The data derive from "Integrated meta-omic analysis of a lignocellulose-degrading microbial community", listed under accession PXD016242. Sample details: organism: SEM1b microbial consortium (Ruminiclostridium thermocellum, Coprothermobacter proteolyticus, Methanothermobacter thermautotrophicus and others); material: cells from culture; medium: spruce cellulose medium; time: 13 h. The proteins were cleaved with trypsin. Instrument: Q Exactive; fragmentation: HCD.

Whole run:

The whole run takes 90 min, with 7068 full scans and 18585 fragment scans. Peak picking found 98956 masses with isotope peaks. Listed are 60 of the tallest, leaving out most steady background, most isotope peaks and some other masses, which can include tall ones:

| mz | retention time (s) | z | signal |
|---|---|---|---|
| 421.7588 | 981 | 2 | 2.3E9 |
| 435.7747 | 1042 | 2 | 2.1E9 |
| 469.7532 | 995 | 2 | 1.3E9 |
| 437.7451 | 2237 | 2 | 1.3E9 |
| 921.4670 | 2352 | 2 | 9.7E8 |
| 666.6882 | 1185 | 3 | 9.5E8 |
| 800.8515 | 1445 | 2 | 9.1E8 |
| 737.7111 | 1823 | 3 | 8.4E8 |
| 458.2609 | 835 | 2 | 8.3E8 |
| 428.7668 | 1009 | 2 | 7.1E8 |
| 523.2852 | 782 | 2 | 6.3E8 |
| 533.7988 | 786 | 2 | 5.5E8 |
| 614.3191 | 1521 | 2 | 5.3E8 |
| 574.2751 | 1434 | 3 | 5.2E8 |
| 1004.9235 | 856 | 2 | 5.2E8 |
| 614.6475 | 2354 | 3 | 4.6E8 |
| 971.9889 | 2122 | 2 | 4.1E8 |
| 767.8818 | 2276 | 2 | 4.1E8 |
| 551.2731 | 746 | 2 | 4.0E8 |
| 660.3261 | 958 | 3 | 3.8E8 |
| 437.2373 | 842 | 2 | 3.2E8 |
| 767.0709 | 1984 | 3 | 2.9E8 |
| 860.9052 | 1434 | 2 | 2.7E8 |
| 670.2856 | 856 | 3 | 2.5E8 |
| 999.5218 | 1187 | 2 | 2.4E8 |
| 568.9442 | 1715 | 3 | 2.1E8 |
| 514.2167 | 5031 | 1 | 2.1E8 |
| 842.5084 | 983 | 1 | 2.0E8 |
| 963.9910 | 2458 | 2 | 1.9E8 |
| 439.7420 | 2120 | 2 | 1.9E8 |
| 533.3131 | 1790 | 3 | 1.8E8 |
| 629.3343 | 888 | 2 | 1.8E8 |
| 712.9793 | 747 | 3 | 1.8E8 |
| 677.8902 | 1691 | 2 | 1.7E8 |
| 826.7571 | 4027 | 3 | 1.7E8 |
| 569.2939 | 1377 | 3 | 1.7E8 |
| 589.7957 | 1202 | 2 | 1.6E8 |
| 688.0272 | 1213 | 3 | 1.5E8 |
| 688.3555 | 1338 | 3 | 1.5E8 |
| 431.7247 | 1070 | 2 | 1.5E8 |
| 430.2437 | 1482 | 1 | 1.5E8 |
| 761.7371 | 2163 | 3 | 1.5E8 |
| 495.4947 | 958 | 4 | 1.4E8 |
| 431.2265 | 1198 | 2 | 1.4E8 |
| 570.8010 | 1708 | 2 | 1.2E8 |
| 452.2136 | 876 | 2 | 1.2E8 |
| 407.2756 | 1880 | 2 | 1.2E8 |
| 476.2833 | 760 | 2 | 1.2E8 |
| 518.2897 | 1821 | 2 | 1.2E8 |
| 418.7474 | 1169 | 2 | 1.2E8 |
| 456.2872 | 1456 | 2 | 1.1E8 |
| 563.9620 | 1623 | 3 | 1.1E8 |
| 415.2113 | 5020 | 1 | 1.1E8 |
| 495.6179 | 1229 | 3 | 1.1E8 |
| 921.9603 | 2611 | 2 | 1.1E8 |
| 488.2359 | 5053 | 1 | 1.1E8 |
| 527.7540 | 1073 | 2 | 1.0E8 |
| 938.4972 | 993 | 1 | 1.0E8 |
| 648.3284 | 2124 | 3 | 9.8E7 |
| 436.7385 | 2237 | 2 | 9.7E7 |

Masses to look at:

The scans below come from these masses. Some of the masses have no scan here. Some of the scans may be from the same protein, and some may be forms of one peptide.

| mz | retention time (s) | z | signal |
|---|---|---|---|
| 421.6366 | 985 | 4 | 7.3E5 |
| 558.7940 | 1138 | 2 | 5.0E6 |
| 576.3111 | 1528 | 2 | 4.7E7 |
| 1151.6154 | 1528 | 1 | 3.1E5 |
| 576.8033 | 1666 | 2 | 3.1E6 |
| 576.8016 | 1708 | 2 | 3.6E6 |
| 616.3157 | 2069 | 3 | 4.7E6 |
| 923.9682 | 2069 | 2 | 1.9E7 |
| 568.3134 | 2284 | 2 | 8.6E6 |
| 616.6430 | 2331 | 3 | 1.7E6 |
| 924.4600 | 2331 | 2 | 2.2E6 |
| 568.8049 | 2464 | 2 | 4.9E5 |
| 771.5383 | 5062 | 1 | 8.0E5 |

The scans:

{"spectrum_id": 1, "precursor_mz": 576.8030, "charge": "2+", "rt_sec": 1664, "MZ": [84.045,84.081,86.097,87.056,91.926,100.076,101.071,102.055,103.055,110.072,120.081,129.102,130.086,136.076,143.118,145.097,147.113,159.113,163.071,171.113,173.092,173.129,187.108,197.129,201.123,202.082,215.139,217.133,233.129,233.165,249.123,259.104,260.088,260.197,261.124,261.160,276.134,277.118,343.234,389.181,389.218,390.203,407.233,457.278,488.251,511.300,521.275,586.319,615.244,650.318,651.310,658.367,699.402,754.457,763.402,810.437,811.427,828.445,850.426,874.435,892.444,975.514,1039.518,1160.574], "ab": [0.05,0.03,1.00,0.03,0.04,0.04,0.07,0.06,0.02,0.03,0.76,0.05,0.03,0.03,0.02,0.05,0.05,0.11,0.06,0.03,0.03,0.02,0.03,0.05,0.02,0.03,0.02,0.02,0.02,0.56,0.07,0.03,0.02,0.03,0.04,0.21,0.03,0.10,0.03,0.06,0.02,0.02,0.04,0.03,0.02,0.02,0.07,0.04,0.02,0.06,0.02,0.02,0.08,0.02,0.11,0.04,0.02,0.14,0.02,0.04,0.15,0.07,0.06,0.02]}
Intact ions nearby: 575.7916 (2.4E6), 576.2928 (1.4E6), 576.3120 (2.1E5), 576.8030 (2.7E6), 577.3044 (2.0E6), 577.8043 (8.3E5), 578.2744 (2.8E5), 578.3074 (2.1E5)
Candidate: IFQ[Deamidated]LENM[Oxidation]LK
P(correct): 99%
Runners-up: none found
Protein: Transcription elongation factor GreA (greA, A3DJG6, Acetivibrio thermocellus)
Fragment ions: 86.097 imm. L/I, 120.081 imm. F, 233.165 a2, 261.160 b2, 892.444 y7, 828.445 y7-CH4SO, 763.402 y6, 277.118 int FQ[Deamidated], 699.402 y6-CH4SO, 975.514 y8-CH4SO, 249.123 int FQ[Deamidated]-CO, 521.275 y4, 102.055 imm. E, 650.318 y5, 1039.518 y8, 147.113 y1, 84.045 imm. E-H2O, 129.102 y1-H2O, 586.319 y5-CH4SO, 407.233 y3, 874.435 y7-H2O, 343.234 y3-CH4SO, 260.197 y2, 87.056 imm. N, 457.278 y4-CH4SO, 84.081 imm. K-NH3, 130.086 y1-NH3, 389.218 y3-H2O, 390.203 b3

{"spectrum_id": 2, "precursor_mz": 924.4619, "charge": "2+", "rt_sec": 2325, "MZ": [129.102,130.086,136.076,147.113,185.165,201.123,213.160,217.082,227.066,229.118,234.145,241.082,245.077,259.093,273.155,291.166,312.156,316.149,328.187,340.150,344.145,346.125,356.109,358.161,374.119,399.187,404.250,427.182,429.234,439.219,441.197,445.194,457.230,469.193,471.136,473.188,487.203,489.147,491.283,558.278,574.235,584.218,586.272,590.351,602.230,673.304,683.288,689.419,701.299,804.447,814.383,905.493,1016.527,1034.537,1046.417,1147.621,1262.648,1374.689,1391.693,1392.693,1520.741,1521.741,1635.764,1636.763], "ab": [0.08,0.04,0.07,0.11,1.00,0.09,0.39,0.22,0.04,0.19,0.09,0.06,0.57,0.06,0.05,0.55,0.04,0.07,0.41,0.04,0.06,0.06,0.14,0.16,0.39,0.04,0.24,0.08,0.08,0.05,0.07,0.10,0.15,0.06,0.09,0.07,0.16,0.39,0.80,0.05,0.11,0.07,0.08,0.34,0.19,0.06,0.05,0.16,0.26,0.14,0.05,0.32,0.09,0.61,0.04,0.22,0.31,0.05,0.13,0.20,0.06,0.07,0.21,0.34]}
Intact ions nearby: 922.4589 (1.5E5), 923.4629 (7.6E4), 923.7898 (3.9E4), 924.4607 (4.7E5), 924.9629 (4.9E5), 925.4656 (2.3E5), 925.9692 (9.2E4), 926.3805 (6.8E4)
Candidate: VIDEEDIQ[Deamidated]TDVVSIGSK
P(correct): 99%
Runners-up: none found
Protein: Transcription elongation factor GreA (greA, A3DJG6, Acetivibrio thermocellus)
Fragment ions: 185.165 a2, 491.283 y5, 1034.537 y10, 245.077 int DE, 291.166 y3, 328.187 b3, 374.119 int DEE, 489.147 int DEED, 213.160 b2, 1636.763 y15 13C, 590.351 y6, 905.493 y9, 1262.648 y12, 701.299 b6, 404.250 y4, 217.082 int TD, 1147.621 y11, 1635.764 y15, 1392.693 y13 13C, 229.118 int ID, 358.161 int IDE, 689.419 y7, 487.203 int IDEE, 457.230 b4, 804.447 y8, 356.109 int DEE-H2O, 1391.693 y13, 147.113 y1, 445.194 int Q[Deamidated]TDV, 234.145 y2, 201.123 int SI, 1016.527 y10-H2O, 129.102 y1-H2O, 429.234 a4, 586.272 b5, 1521.741 y14 13C, 316.149 int TDV, 346.125 int Q[Deamidated]TD, 673.304 a6, 1520.741 y14, 259.093 int EE, 241.082 int EE-H2O, 683.288 b6-H2O, 558.278 a5, 273.155 y3-H2O, 439.219 b4-H2O, 814.383 b7, 340.150 int IDE-H2O, 227.066 int DE-H2O, 130.086 y1-NH3

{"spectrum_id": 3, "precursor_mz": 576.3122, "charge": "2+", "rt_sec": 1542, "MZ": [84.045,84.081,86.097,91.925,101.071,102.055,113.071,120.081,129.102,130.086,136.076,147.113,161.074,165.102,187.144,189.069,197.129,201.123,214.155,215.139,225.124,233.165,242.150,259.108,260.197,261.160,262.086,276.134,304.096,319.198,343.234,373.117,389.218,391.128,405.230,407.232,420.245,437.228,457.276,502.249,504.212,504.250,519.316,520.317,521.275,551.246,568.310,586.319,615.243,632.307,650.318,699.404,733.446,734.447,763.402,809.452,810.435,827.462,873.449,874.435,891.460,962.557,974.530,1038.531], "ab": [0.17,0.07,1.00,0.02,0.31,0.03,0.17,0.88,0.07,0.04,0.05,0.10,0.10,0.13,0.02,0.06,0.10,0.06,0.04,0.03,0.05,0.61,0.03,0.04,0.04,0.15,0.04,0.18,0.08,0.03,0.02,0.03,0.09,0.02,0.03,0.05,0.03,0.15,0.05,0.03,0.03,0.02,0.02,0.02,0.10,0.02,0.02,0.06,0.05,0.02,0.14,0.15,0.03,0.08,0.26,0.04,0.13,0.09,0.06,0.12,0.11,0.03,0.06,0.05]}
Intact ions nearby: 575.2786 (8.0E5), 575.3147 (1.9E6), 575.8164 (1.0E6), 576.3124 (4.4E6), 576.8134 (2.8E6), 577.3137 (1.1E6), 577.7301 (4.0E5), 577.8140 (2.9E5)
Against scan 1, this peptide measures about 0.98 Da lighter. Shared peaks include that scan's b2, y1, y2, y3, y4, y5 and y6. Moved by the same mass: that scan's b3 to 389.218, y7 to 891.460, y8 to 1038.531.
Candidate: IFQLENM[Oxidation]LK
P(correct): 99%
Runners-up: none found
Protein: Transcription elongation factor GreA (greA, A3DJG6, Acetivibrio thermocellus)
Fragment ions: 86.097 imm. L/I, 120.081 imm. F, 233.165 a2, 101.071 imm. Q, 763.402 y6, 276.134 int FQ, 84.045 imm. E-H2O, 261.160 b2, 437.228 y7-H2O++, 699.404 y6-CH4SO, 650.318 y5, 874.435 y7-NH3, 891.460 y7, 521.275 y4, 147.113 y1, 827.462 y7-CH4SO, 389.218 b3, 129.102 y1-H2O, 84.081 imm. K-NH3, 974.530 y8-CH4SO, 873.449 y7-H2O, 586.319 y5-CH4SO, 457.276 y4-CH4SO, 407.232 y3, 1038.531 y8, 130.086 y1-NH3, 260.197 y2, 262.086 int NM[Oxidation], 214.155 int QL-CO, 102.055 imm. E, 504.212 int LENM[Oxidation], 242.150 int QL, 373.117 int ENM[Oxidation]-H2O, 391.128 int ENM[Oxidation], 632.307 y5-H2O, 343.234 y3-CH4SO, 504.250 y4-NH3

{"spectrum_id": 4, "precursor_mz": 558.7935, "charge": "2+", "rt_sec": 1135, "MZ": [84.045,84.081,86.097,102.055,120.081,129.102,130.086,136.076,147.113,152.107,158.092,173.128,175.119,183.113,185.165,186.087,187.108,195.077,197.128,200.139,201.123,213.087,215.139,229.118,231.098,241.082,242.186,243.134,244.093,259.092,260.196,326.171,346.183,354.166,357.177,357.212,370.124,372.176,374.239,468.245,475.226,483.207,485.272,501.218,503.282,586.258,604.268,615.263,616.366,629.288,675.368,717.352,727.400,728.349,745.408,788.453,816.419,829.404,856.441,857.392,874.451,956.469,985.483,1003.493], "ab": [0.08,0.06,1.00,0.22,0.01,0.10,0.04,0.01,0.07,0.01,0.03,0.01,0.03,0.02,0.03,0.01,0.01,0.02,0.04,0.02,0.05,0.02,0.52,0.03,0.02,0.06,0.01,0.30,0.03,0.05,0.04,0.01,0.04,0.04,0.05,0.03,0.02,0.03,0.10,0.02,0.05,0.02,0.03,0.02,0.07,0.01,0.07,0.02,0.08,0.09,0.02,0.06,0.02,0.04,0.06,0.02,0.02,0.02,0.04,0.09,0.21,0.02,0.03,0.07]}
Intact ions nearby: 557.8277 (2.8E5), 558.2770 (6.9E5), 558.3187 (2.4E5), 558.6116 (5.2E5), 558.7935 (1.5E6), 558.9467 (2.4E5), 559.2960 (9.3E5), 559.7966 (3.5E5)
Candidate: LEQ[Deamidated]ELENLK
P(correct): 99%
Runners-up: none found
Protein: Transcription elongation factor GreA (greA, A3DJG6, Acetivibrio thermocellus)
Fragment ions: 86.097 imm. L/I, 215.139 a2, 243.134 b2, 102.055 imm. E, 874.451 y7, 129.102 y1-H2O, 374.239 y3, 857.392 b7, 84.045 imm. E-H2O, 616.366 y5, 147.113 y1, 1003.493 y8, 503.282 y4, 241.082 int EQ[Deamidated]-H2O, 84.081 imm. K-NH3, 745.408 y6, 259.092 int EQ[Deamidated], 357.177 int LEN, 260.196 y2, 856.441 y7-H2O, 130.086 y1-NH3, 354.166 b3-H2O, 372.176 b3, 244.093 int EN, 485.272 y4-H2O, 357.212 y3-NH3, 985.483 y8-H2O, 483.207 b4-H2O, 231.098 int EQ[Deamidated]-CO, 727.400 y6-H2O, 501.218 b4, 242.186 y2-H2O

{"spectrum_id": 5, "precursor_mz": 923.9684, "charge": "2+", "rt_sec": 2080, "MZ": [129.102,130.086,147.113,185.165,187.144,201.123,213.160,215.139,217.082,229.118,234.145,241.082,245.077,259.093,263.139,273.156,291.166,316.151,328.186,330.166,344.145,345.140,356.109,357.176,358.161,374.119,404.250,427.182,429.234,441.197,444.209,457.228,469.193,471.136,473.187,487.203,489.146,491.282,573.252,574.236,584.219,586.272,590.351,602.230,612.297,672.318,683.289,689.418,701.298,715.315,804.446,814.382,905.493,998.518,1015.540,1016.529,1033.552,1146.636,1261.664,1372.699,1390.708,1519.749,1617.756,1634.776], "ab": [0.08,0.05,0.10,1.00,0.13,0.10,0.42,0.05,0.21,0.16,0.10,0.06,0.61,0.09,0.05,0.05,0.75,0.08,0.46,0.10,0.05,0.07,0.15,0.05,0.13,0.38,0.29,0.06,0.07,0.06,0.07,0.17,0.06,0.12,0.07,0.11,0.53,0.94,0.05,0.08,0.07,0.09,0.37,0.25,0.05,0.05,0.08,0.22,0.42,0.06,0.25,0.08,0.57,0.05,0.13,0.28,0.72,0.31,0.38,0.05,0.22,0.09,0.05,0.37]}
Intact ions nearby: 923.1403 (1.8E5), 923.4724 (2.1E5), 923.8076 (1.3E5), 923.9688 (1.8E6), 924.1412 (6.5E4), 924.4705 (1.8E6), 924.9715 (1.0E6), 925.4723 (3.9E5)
Relative to scan 2, the neutral mass is about 0.99 Da lighter. Shared peaks include that scan's y2, y3, y4, y5, y6, y7, y8 and y9. Shifted by that mass: that scan's y10 to 1033.552, y11 to 1146.636, y12 to 1261.664, y13 to 1390.708, y14 to 1519.749.
Candidate: VIDEEDIQTDVVSIGSK
P(correct): 99%
Runners-up: none found
Protein: Transcription elongation factor GreA (greA, A3DJG6, Acetivibrio thermocellus)
Fragment ions: 185.165 a2, 491.282 y5, 291.166 y3, 1033.552 y10, 245.077 int DE, 905.493 y9, 489.146 int DEED, 328.186 b3, 213.160 b2, 701.298 b6, 1261.664 y12, 374.119 int DEE, 590.351 y6, 1634.776 y15, 1146.636 y11, 404.250 y4, 1016.529 y10-NH3, 804.446 y8, 689.418 y7, 1390.708 y13, 217.082 int TD, 457.228 b4, 229.118 int ID, 356.109 int DEE-H2O, 358.161 int IDE, 1015.540 y10-H2O, 487.203 int IDEE, 234.145 y2, 201.123 int SI, 147.113 y1, 1519.749 y14, 586.272 b5, 259.093 int EE, 129.102 y1-H2O, 814.382 b7, 683.289 b6-H2O, 316.151 int TDV, 429.234 a4, 444.209 int QTDV, 345.140 int QTD, 241.082 int EE-H2O, 130.086 y1-NH3, 1372.699 y13-H2O, 1617.756 y15-NH3, 357.176 int DIQ, 273.156 y3-H2O

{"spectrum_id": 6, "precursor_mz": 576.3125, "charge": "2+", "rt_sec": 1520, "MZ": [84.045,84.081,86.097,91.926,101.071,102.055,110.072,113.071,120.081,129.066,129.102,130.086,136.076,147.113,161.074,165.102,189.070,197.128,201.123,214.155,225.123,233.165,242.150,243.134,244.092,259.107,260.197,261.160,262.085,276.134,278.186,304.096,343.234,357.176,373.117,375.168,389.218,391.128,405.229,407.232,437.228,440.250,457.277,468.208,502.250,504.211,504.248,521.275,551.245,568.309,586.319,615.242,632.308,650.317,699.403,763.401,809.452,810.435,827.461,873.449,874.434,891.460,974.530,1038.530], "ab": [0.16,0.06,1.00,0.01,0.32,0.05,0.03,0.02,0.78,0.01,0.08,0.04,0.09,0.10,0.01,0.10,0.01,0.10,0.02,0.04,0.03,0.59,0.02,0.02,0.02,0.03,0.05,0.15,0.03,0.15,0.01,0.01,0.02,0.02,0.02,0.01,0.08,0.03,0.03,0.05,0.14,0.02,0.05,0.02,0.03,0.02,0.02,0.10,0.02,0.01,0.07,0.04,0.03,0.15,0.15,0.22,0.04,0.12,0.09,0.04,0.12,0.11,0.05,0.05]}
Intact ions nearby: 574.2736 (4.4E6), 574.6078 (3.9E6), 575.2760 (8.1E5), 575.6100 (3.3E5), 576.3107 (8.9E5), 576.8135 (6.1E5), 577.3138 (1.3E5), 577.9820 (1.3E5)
The same precursor as scan 3 and at about the same time. The peaks in common include scan 3's y1, y2, y3, y4, y5, y6, y7 and y8.
Candidate: IFQLENM[Oxidation]LK
P(correct): 99%
Runners-up: none found
Protein: Transcription elongation factor GreA (greA, A3DJG6, Acetivibrio thermocellus)
Fragment ions: 86.097 imm. L/I, 120.081 imm. F, 233.165 a2, 101.071 imm. Q, 763.401 y6, 84.045 imm. E-H2O, 699.403 y6-CH4SO, 261.160 b2, 276.134 int FQ, 650.317 y5, 437.228 y7-H2O++, 874.434 y7-NH3, 891.460 y7, 521.275 y4, 147.113 y1, 827.461 y7-CH4SO, 389.218 b3, 129.102 y1-H2O, 586.319 y5-CH4SO, 84.081 imm. K-NH3, 457.277 y4-CH4SO, 1038.530 y8, 260.197 y2, 102.055 imm. E, 974.530 y8-CH4SO, 407.232 y3, 130.086 y1-NH3, 873.449 y7-H2O, 214.155 int QL-CO, 262.085 int NM[Oxidation], 632.308 y5-H2O, 225.123 int LE-H2O, 391.128 int ENM[Oxidation], 242.150 int QL, 357.176 int LEN, 343.234 y3-CH4SO, 373.117 int ENM[Oxidation]-H2O, 504.211 int LENM[Oxidation], 243.134 int LE, 244.092 int EN, 504.248 y4-NH3, 375.168 int NM[Oxidation]L

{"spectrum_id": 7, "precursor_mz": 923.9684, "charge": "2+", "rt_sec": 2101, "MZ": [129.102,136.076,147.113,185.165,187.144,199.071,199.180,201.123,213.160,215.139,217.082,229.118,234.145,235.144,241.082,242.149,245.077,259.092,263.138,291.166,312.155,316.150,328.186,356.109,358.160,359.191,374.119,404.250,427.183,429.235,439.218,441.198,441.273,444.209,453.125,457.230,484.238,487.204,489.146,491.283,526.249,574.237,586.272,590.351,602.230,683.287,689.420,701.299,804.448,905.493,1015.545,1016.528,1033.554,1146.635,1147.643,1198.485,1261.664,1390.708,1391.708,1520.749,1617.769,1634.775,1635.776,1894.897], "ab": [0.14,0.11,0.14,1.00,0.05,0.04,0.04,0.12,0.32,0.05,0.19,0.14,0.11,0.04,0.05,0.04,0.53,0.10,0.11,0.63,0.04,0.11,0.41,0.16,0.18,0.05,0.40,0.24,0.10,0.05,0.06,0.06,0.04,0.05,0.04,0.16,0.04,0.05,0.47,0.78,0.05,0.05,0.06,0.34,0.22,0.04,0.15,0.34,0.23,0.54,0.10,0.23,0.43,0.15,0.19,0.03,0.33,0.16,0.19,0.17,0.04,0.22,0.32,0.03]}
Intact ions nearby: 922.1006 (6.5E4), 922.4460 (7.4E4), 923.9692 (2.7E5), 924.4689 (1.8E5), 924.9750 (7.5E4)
Same precursor as scan 5 and at about the same time. The peaks in common include scan 5's y7, y8, y9, y10, y11, y12, y13 and y15.
Candidate: VIDEEDIQTDVVSIGSK
P(correct): 99%
Runners-up: none found
Protein: Transcription elongation factor GreA (greA, A3DJG6, Acetivibrio thermocellus)
Fragment ions: 185.165 a2, 491.283 y5, 291.166 y3, 905.493 y9, 245.077 int DE, 489.146 int DEED, 1033.554 y10, 328.186 b3, 374.119 int DEE, 590.351 y6, 701.299 b6, 1261.664 y12, 1635.776 y15 13C, 213.160 b2, 404.250 y4, 1016.528 y10-NH3, 804.448 y8, 1634.775 y15, 1391.708 y13 13C, 217.082 int TD, 1147.643 y11 13C, 358.160 int IDE, 1390.708 y13, 457.230 b4, 356.109 int DEE-H2O, 1146.635 y11, 689.420 y7, 147.113 y1, 129.102 y1-H2O, 229.118 int ID, 201.123 int SI, 234.145 y2, 316.150 int TDV, 259.092 int EE, 1015.545 y10-H2O, 439.218 b4-H2O, 586.272 b5, 444.209 int QTDV, 487.204 int IDEE, 429.235 a4, 241.082 int EE-H2O, 683.287 b6-H2O, 199.071 int TD-H2O, 242.149 int IQ

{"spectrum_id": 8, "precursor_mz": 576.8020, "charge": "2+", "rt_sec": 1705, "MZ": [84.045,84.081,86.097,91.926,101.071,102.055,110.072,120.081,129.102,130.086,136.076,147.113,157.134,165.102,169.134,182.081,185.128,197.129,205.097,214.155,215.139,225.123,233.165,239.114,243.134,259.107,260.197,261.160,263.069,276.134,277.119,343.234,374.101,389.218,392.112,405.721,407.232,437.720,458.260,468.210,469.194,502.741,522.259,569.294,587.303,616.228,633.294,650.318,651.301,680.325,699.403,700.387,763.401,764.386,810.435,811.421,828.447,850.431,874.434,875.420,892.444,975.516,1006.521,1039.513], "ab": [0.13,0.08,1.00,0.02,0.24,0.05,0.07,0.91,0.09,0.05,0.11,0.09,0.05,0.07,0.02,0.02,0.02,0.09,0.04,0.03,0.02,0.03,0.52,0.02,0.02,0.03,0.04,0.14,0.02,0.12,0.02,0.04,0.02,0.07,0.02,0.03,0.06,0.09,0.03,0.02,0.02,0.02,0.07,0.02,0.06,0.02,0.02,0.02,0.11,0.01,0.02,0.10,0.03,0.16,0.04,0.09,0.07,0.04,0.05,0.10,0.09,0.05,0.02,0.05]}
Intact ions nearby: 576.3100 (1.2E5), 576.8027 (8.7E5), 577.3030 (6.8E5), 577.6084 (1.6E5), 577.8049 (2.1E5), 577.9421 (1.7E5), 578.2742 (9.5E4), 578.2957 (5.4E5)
The same precursor as scan 1. A modification may sit on another residue here, which would move the fragments between the two sites. Shared peaks include that scan's b2, y1, y2, y3, y7 and y8.
Candidate: IFQLEN[Deamidated]M[Oxidation]LK
P(correct): 99%
Runners-up: none found
Protein: Transcription elongation factor GreA (greA, A3DJG6, Acetivibrio thermocellus)
Fragment ions: 86.097 imm. L/I, 120.081 imm. F, 233.165 a2, 101.071 imm. Q, 764.386 y6, 261.160 b2, 84.045 imm. E-H2O, 276.134 int FQ, 651.301 y5, 700.387 y6-CH4SO, 875.420 y7-NH3, 892.444 y7, 437.720 y7-H2O++, 147.113 y1, 129.102 y1-H2O, 84.081 imm. K-NH3, 828.447 y7-CH4SO, 389.218 b3, 522.259 y4, 407.232 y3, 587.303 y5-CH4SO, 975.516 y8-CH4SO, 874.434 y7-H2O, 1039.513 y8, 102.055 imm. E, 130.086 y1-NH3, 343.234 y3-CH4SO, 260.197 y2, 458.260 y4-CH4SO, 225.123 int LE-H2O, 215.139 int LE-CO, 374.101 int EN[Deamidated]M[Oxidation]-H2O, 392.112 int EN[Deamidated]M[Oxidation], 633.294 y5-H2O, 243.134 int LE, 263.069 int N[Deamidated]M[Oxidation]

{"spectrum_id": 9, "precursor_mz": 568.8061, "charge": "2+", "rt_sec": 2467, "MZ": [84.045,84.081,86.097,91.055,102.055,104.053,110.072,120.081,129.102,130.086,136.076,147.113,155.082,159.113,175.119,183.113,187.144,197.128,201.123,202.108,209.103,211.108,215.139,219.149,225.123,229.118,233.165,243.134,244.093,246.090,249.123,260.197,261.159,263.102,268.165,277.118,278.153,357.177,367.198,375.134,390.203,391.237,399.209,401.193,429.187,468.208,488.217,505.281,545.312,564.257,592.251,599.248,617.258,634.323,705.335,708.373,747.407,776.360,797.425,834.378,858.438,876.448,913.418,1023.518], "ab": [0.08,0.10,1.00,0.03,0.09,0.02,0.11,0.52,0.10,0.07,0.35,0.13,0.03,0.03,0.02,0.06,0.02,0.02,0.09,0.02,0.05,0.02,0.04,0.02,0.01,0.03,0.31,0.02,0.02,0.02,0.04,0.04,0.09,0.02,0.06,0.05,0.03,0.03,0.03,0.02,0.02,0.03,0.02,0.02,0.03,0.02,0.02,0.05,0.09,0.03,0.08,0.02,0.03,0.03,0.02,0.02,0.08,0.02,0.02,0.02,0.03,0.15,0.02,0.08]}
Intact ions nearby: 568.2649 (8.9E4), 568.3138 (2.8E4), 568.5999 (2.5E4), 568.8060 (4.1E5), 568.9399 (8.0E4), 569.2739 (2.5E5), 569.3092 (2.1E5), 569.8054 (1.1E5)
Compared with scan 8, this peptide measures about 15.99 Da lighter. The peaks in common include scan 8's b2, y1 and y2. Shifted by that mass: scan 8's y3 to 391.237, y7 to 876.448, y8 to 1023.518.
Candidate: IFQ[Deamidated]LENMLK
P(correct): 99%
Runners-up: none found
Protein: Transcription elongation factor GreA (greA, A3DJG6, Acetivibrio thermocellus)
Fragment ions: 86.097 imm. L/I, 120.081 imm. F, 233.165 a2, 876.448 y7, 147.113 y1, 129.102 y1-H2O, 84.081 imm. K-NH3, 261.159 b2, 102.055 imm. E, 84.045 imm. E-H2O, 1023.518 y8, 747.407 y6, 130.086 y1-NH3, 505.281 y4, 277.118 int FQ[Deamidated], 249.123 int FQ[Deamidated]-CO, 260.197 y2, 215.139 int Q[Deamidated]L-CO, 634.323 y5, 391.237 y3, 357.177 int LEN, 858.438 y7-H2O, 104.053 imm. M, 243.134 int Q[Deamidated]L, 244.093 int EN, 390.203 b3, 375.134 int ENM, 488.217 int LENM, 246.090 int NM

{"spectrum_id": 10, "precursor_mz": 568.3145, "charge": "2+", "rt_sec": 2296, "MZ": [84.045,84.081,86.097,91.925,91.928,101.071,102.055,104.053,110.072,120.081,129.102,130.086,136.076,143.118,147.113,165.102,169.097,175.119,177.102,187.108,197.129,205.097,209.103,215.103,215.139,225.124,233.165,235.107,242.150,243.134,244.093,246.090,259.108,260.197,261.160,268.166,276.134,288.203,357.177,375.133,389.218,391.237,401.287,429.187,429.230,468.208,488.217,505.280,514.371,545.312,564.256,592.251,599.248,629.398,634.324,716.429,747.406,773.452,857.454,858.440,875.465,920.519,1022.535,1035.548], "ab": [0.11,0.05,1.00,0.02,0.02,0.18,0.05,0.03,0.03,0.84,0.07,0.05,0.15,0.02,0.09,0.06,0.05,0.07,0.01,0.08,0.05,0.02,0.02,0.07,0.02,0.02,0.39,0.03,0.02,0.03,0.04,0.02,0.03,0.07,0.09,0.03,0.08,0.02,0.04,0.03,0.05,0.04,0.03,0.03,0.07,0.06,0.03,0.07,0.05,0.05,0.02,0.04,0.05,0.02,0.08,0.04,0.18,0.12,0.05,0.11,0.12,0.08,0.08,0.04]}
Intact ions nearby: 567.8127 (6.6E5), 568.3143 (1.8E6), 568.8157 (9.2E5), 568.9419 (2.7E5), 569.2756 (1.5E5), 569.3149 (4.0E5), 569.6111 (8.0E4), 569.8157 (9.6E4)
Compared with scan 9, the neutral mass is about 0.98 Da lighter. The peaks in common include scan 9's b2, y1, y2, y3, y4, y5 and y6. Moved by the same mass: that scan's b3 to 389.218, y7 to 875.465, y8 to 1022.535.
Candidate: IFQLENMLK
P(correct): 99%
Runners-up: none found
Protein: Transcription elongation factor GreA (greA, A3DJG6, Acetivibrio thermocellus)
Fragment ions: 86.097 imm. L/I, 120.081 imm. F, 233.165 a2, 101.071 imm. Q, 747.406 y6, 875.465 y7, 858.440 y7-NH3, 84.045 imm. E-H2O, 261.160 b2, 147.113 y1, 1022.535 y8, 634.324 y5, 276.134 int FQ, 260.197 y2, 129.102 y1-H2O, 429.230 y7-H2O++, 505.280 y4, 857.454 y7-H2O, 84.081 imm. K-NH3, 130.086 y1-NH3, 389.218 b3, 102.055 imm. E, 357.177 int LEN, 244.093 int EN, 391.237 y3, 488.217 int LENM, 375.133 int ENM, 104.053 imm. M, 243.134 int LE, 242.150 int QL, 215.139 int LE-CO, 225.124 int LE-H2O, 246.090 int NM

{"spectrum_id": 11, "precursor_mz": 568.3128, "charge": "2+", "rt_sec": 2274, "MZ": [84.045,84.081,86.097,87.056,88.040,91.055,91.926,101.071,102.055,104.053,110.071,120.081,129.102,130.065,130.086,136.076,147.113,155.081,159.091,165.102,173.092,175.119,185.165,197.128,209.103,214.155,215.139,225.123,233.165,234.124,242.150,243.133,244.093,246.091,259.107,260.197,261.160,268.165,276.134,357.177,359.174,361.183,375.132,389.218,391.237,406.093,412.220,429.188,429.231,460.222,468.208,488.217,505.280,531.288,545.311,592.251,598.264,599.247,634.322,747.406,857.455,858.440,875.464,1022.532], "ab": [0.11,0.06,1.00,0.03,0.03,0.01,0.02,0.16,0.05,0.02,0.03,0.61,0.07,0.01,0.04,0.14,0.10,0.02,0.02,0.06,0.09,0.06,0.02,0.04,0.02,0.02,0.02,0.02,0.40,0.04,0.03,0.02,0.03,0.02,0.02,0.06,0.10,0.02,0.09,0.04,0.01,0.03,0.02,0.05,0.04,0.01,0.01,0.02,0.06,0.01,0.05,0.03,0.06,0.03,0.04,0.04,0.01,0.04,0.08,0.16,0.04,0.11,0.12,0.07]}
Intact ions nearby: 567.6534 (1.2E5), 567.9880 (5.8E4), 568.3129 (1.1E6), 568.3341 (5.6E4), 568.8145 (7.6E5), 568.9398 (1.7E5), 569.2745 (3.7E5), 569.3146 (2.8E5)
Same precursor as scan 10 and at about the same time. Shared peaks include that scan's y1, y2, y3, y4, y5, y6, y7 and y8.
Candidate: IFQLENMLK
P(correct): 99%
Runners-up: none found
Protein: Transcription elongation factor GreA (greA, A3DJG6, Acetivibrio thermocellus)
Fragment ions: 86.097 imm. L/I, 120.081 imm. F, 233.165 a2, 101.071 imm. Q, 747.406 y6, 875.464 y7, 858.440 y7-NH3, 84.045 imm. E-H2O, 261.160 b2, 147.113 y1, 276.134 int FQ, 634.322 y5, 1022.532 y8, 129.102 y1-H2O, 505.280 y4, 84.081 imm. K-NH3, 260.197 y2, 429.231 y7-H2O++, 102.055 imm. E, 389.218 b3, 130.086 y1-NH3, 357.177 int LEN, 857.455 y7-H2O, 391.237 y3, 244.093 int EN, 87.056 imm. N, 242.150 int QL, 488.217 int LENM, 225.123 int LE-H2O, 375.132 int ENM, 215.139 int LE-CO, 214.155 int QL-CO, 104.053 imm. M, 246.091 int NM, 243.133 int LE, 359.174 int NML

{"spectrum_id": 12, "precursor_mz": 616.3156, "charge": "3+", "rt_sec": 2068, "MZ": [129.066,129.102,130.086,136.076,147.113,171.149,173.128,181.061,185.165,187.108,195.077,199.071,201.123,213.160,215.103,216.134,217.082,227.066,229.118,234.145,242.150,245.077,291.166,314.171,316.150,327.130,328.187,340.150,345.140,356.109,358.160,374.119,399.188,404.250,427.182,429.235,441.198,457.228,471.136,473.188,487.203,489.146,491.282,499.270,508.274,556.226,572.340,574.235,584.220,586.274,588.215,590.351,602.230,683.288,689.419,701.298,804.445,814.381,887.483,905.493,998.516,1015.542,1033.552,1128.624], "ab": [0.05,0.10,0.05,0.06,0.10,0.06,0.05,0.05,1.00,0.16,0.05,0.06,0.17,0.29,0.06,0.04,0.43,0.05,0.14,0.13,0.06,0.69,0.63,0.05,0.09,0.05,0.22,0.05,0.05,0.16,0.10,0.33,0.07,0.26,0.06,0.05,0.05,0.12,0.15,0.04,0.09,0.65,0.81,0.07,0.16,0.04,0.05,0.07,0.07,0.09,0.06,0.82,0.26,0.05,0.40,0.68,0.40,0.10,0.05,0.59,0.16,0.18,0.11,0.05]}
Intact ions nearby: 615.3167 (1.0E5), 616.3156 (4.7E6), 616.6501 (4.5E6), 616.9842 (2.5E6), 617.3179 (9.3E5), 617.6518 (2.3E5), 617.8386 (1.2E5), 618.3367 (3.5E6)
The same neutral mass as scan 5, at another charge and at about the same time. The peaks in common include that scan's y3, y4, y5, y6, y7, y8, y9 and y10.
Candidate: VIDEEDIQTDVVSIGSK
P(correct): 99%
Runners-up: none found
Protein: Transcription elongation factor GreA (greA, A3DJG6, Acetivibrio thermocellus)
Fragment ions: 185.165 a2, 590.351 y6, 491.282 y5, 245.077 int DE, 701.298 b6, 489.146 int DEED, 291.166 y3, 905.493 y9, 217.082 int TD, 804.445 y8, 689.419 y7, 374.119 int DEE, 213.160 b2, 404.250 y4, 328.187 b3, 1015.542 y10-H2O, 201.123 int SI, 508.274 y10-H2O++, 356.109 int DEE-H2O, 187.108 int VS, 229.118 int ID, 234.145 y2, 457.228 b4, 1033.552 y10, 814.381 b7, 358.160 int IDE, 147.113 y1, 129.102 y1-H2O, 487.203 int IDEE, 316.150 int TDV, 586.274 b5, 242.150 int IQ, 199.071 int TD-H2O, 215.103 int DV, 227.066 int DE-H2O, 327.130 int QTD-H2O, 314.171 int DVV, 345.140 int QTD, 130.086 y1-NH3, 572.340 y6-H2O, 887.483 y9-H2O, 429.235 a4, 683.288 b6-H2O, 173.128 int SI-CO, 1128.624 y11-H2O, 340.150 int IDE-H2O, 216.134 y2-H2O

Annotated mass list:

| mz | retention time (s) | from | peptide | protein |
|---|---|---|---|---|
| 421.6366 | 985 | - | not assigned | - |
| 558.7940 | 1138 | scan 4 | LEQ[Deamidated]ELENLK | greA |
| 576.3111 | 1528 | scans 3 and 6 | IFQLENM[Oxidation]LK | greA |
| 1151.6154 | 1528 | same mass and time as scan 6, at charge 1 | IFQLENM[Oxidation]LK | greA |
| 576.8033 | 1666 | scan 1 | IFQ[Deamidated]LENM[Oxidation]LK | greA |
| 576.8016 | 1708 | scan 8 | IFQLEN[Deamidated]M[Oxidation]LK | greA |
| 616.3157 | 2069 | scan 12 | VIDEEDIQTDVVSIGSK | greA |
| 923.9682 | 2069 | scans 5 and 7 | VIDEEDIQTDVVSIGSK | greA |
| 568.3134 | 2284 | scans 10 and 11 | IFQLENMLK | greA |
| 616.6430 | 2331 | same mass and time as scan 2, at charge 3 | VIDEEDIQ[Deamidated]TDVVSIGSK | greA |
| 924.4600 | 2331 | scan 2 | VIDEEDIQ[Deamidated]TDVVSIGSK | greA |
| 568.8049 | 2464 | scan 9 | IFQ[Deamidated]LENMLK | greA |
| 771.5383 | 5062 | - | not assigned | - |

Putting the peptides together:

- Scans 1, 2, 3, 4, 5, 6, 7, 8, 9, 10, 11 and 12: 3 peptides of Transcription elongation factor GreA (greA, A3DJG6, Acetivibrio thermocellus). These scans cover residues 17-25, 65-73 and 77-93 of its 159 residues.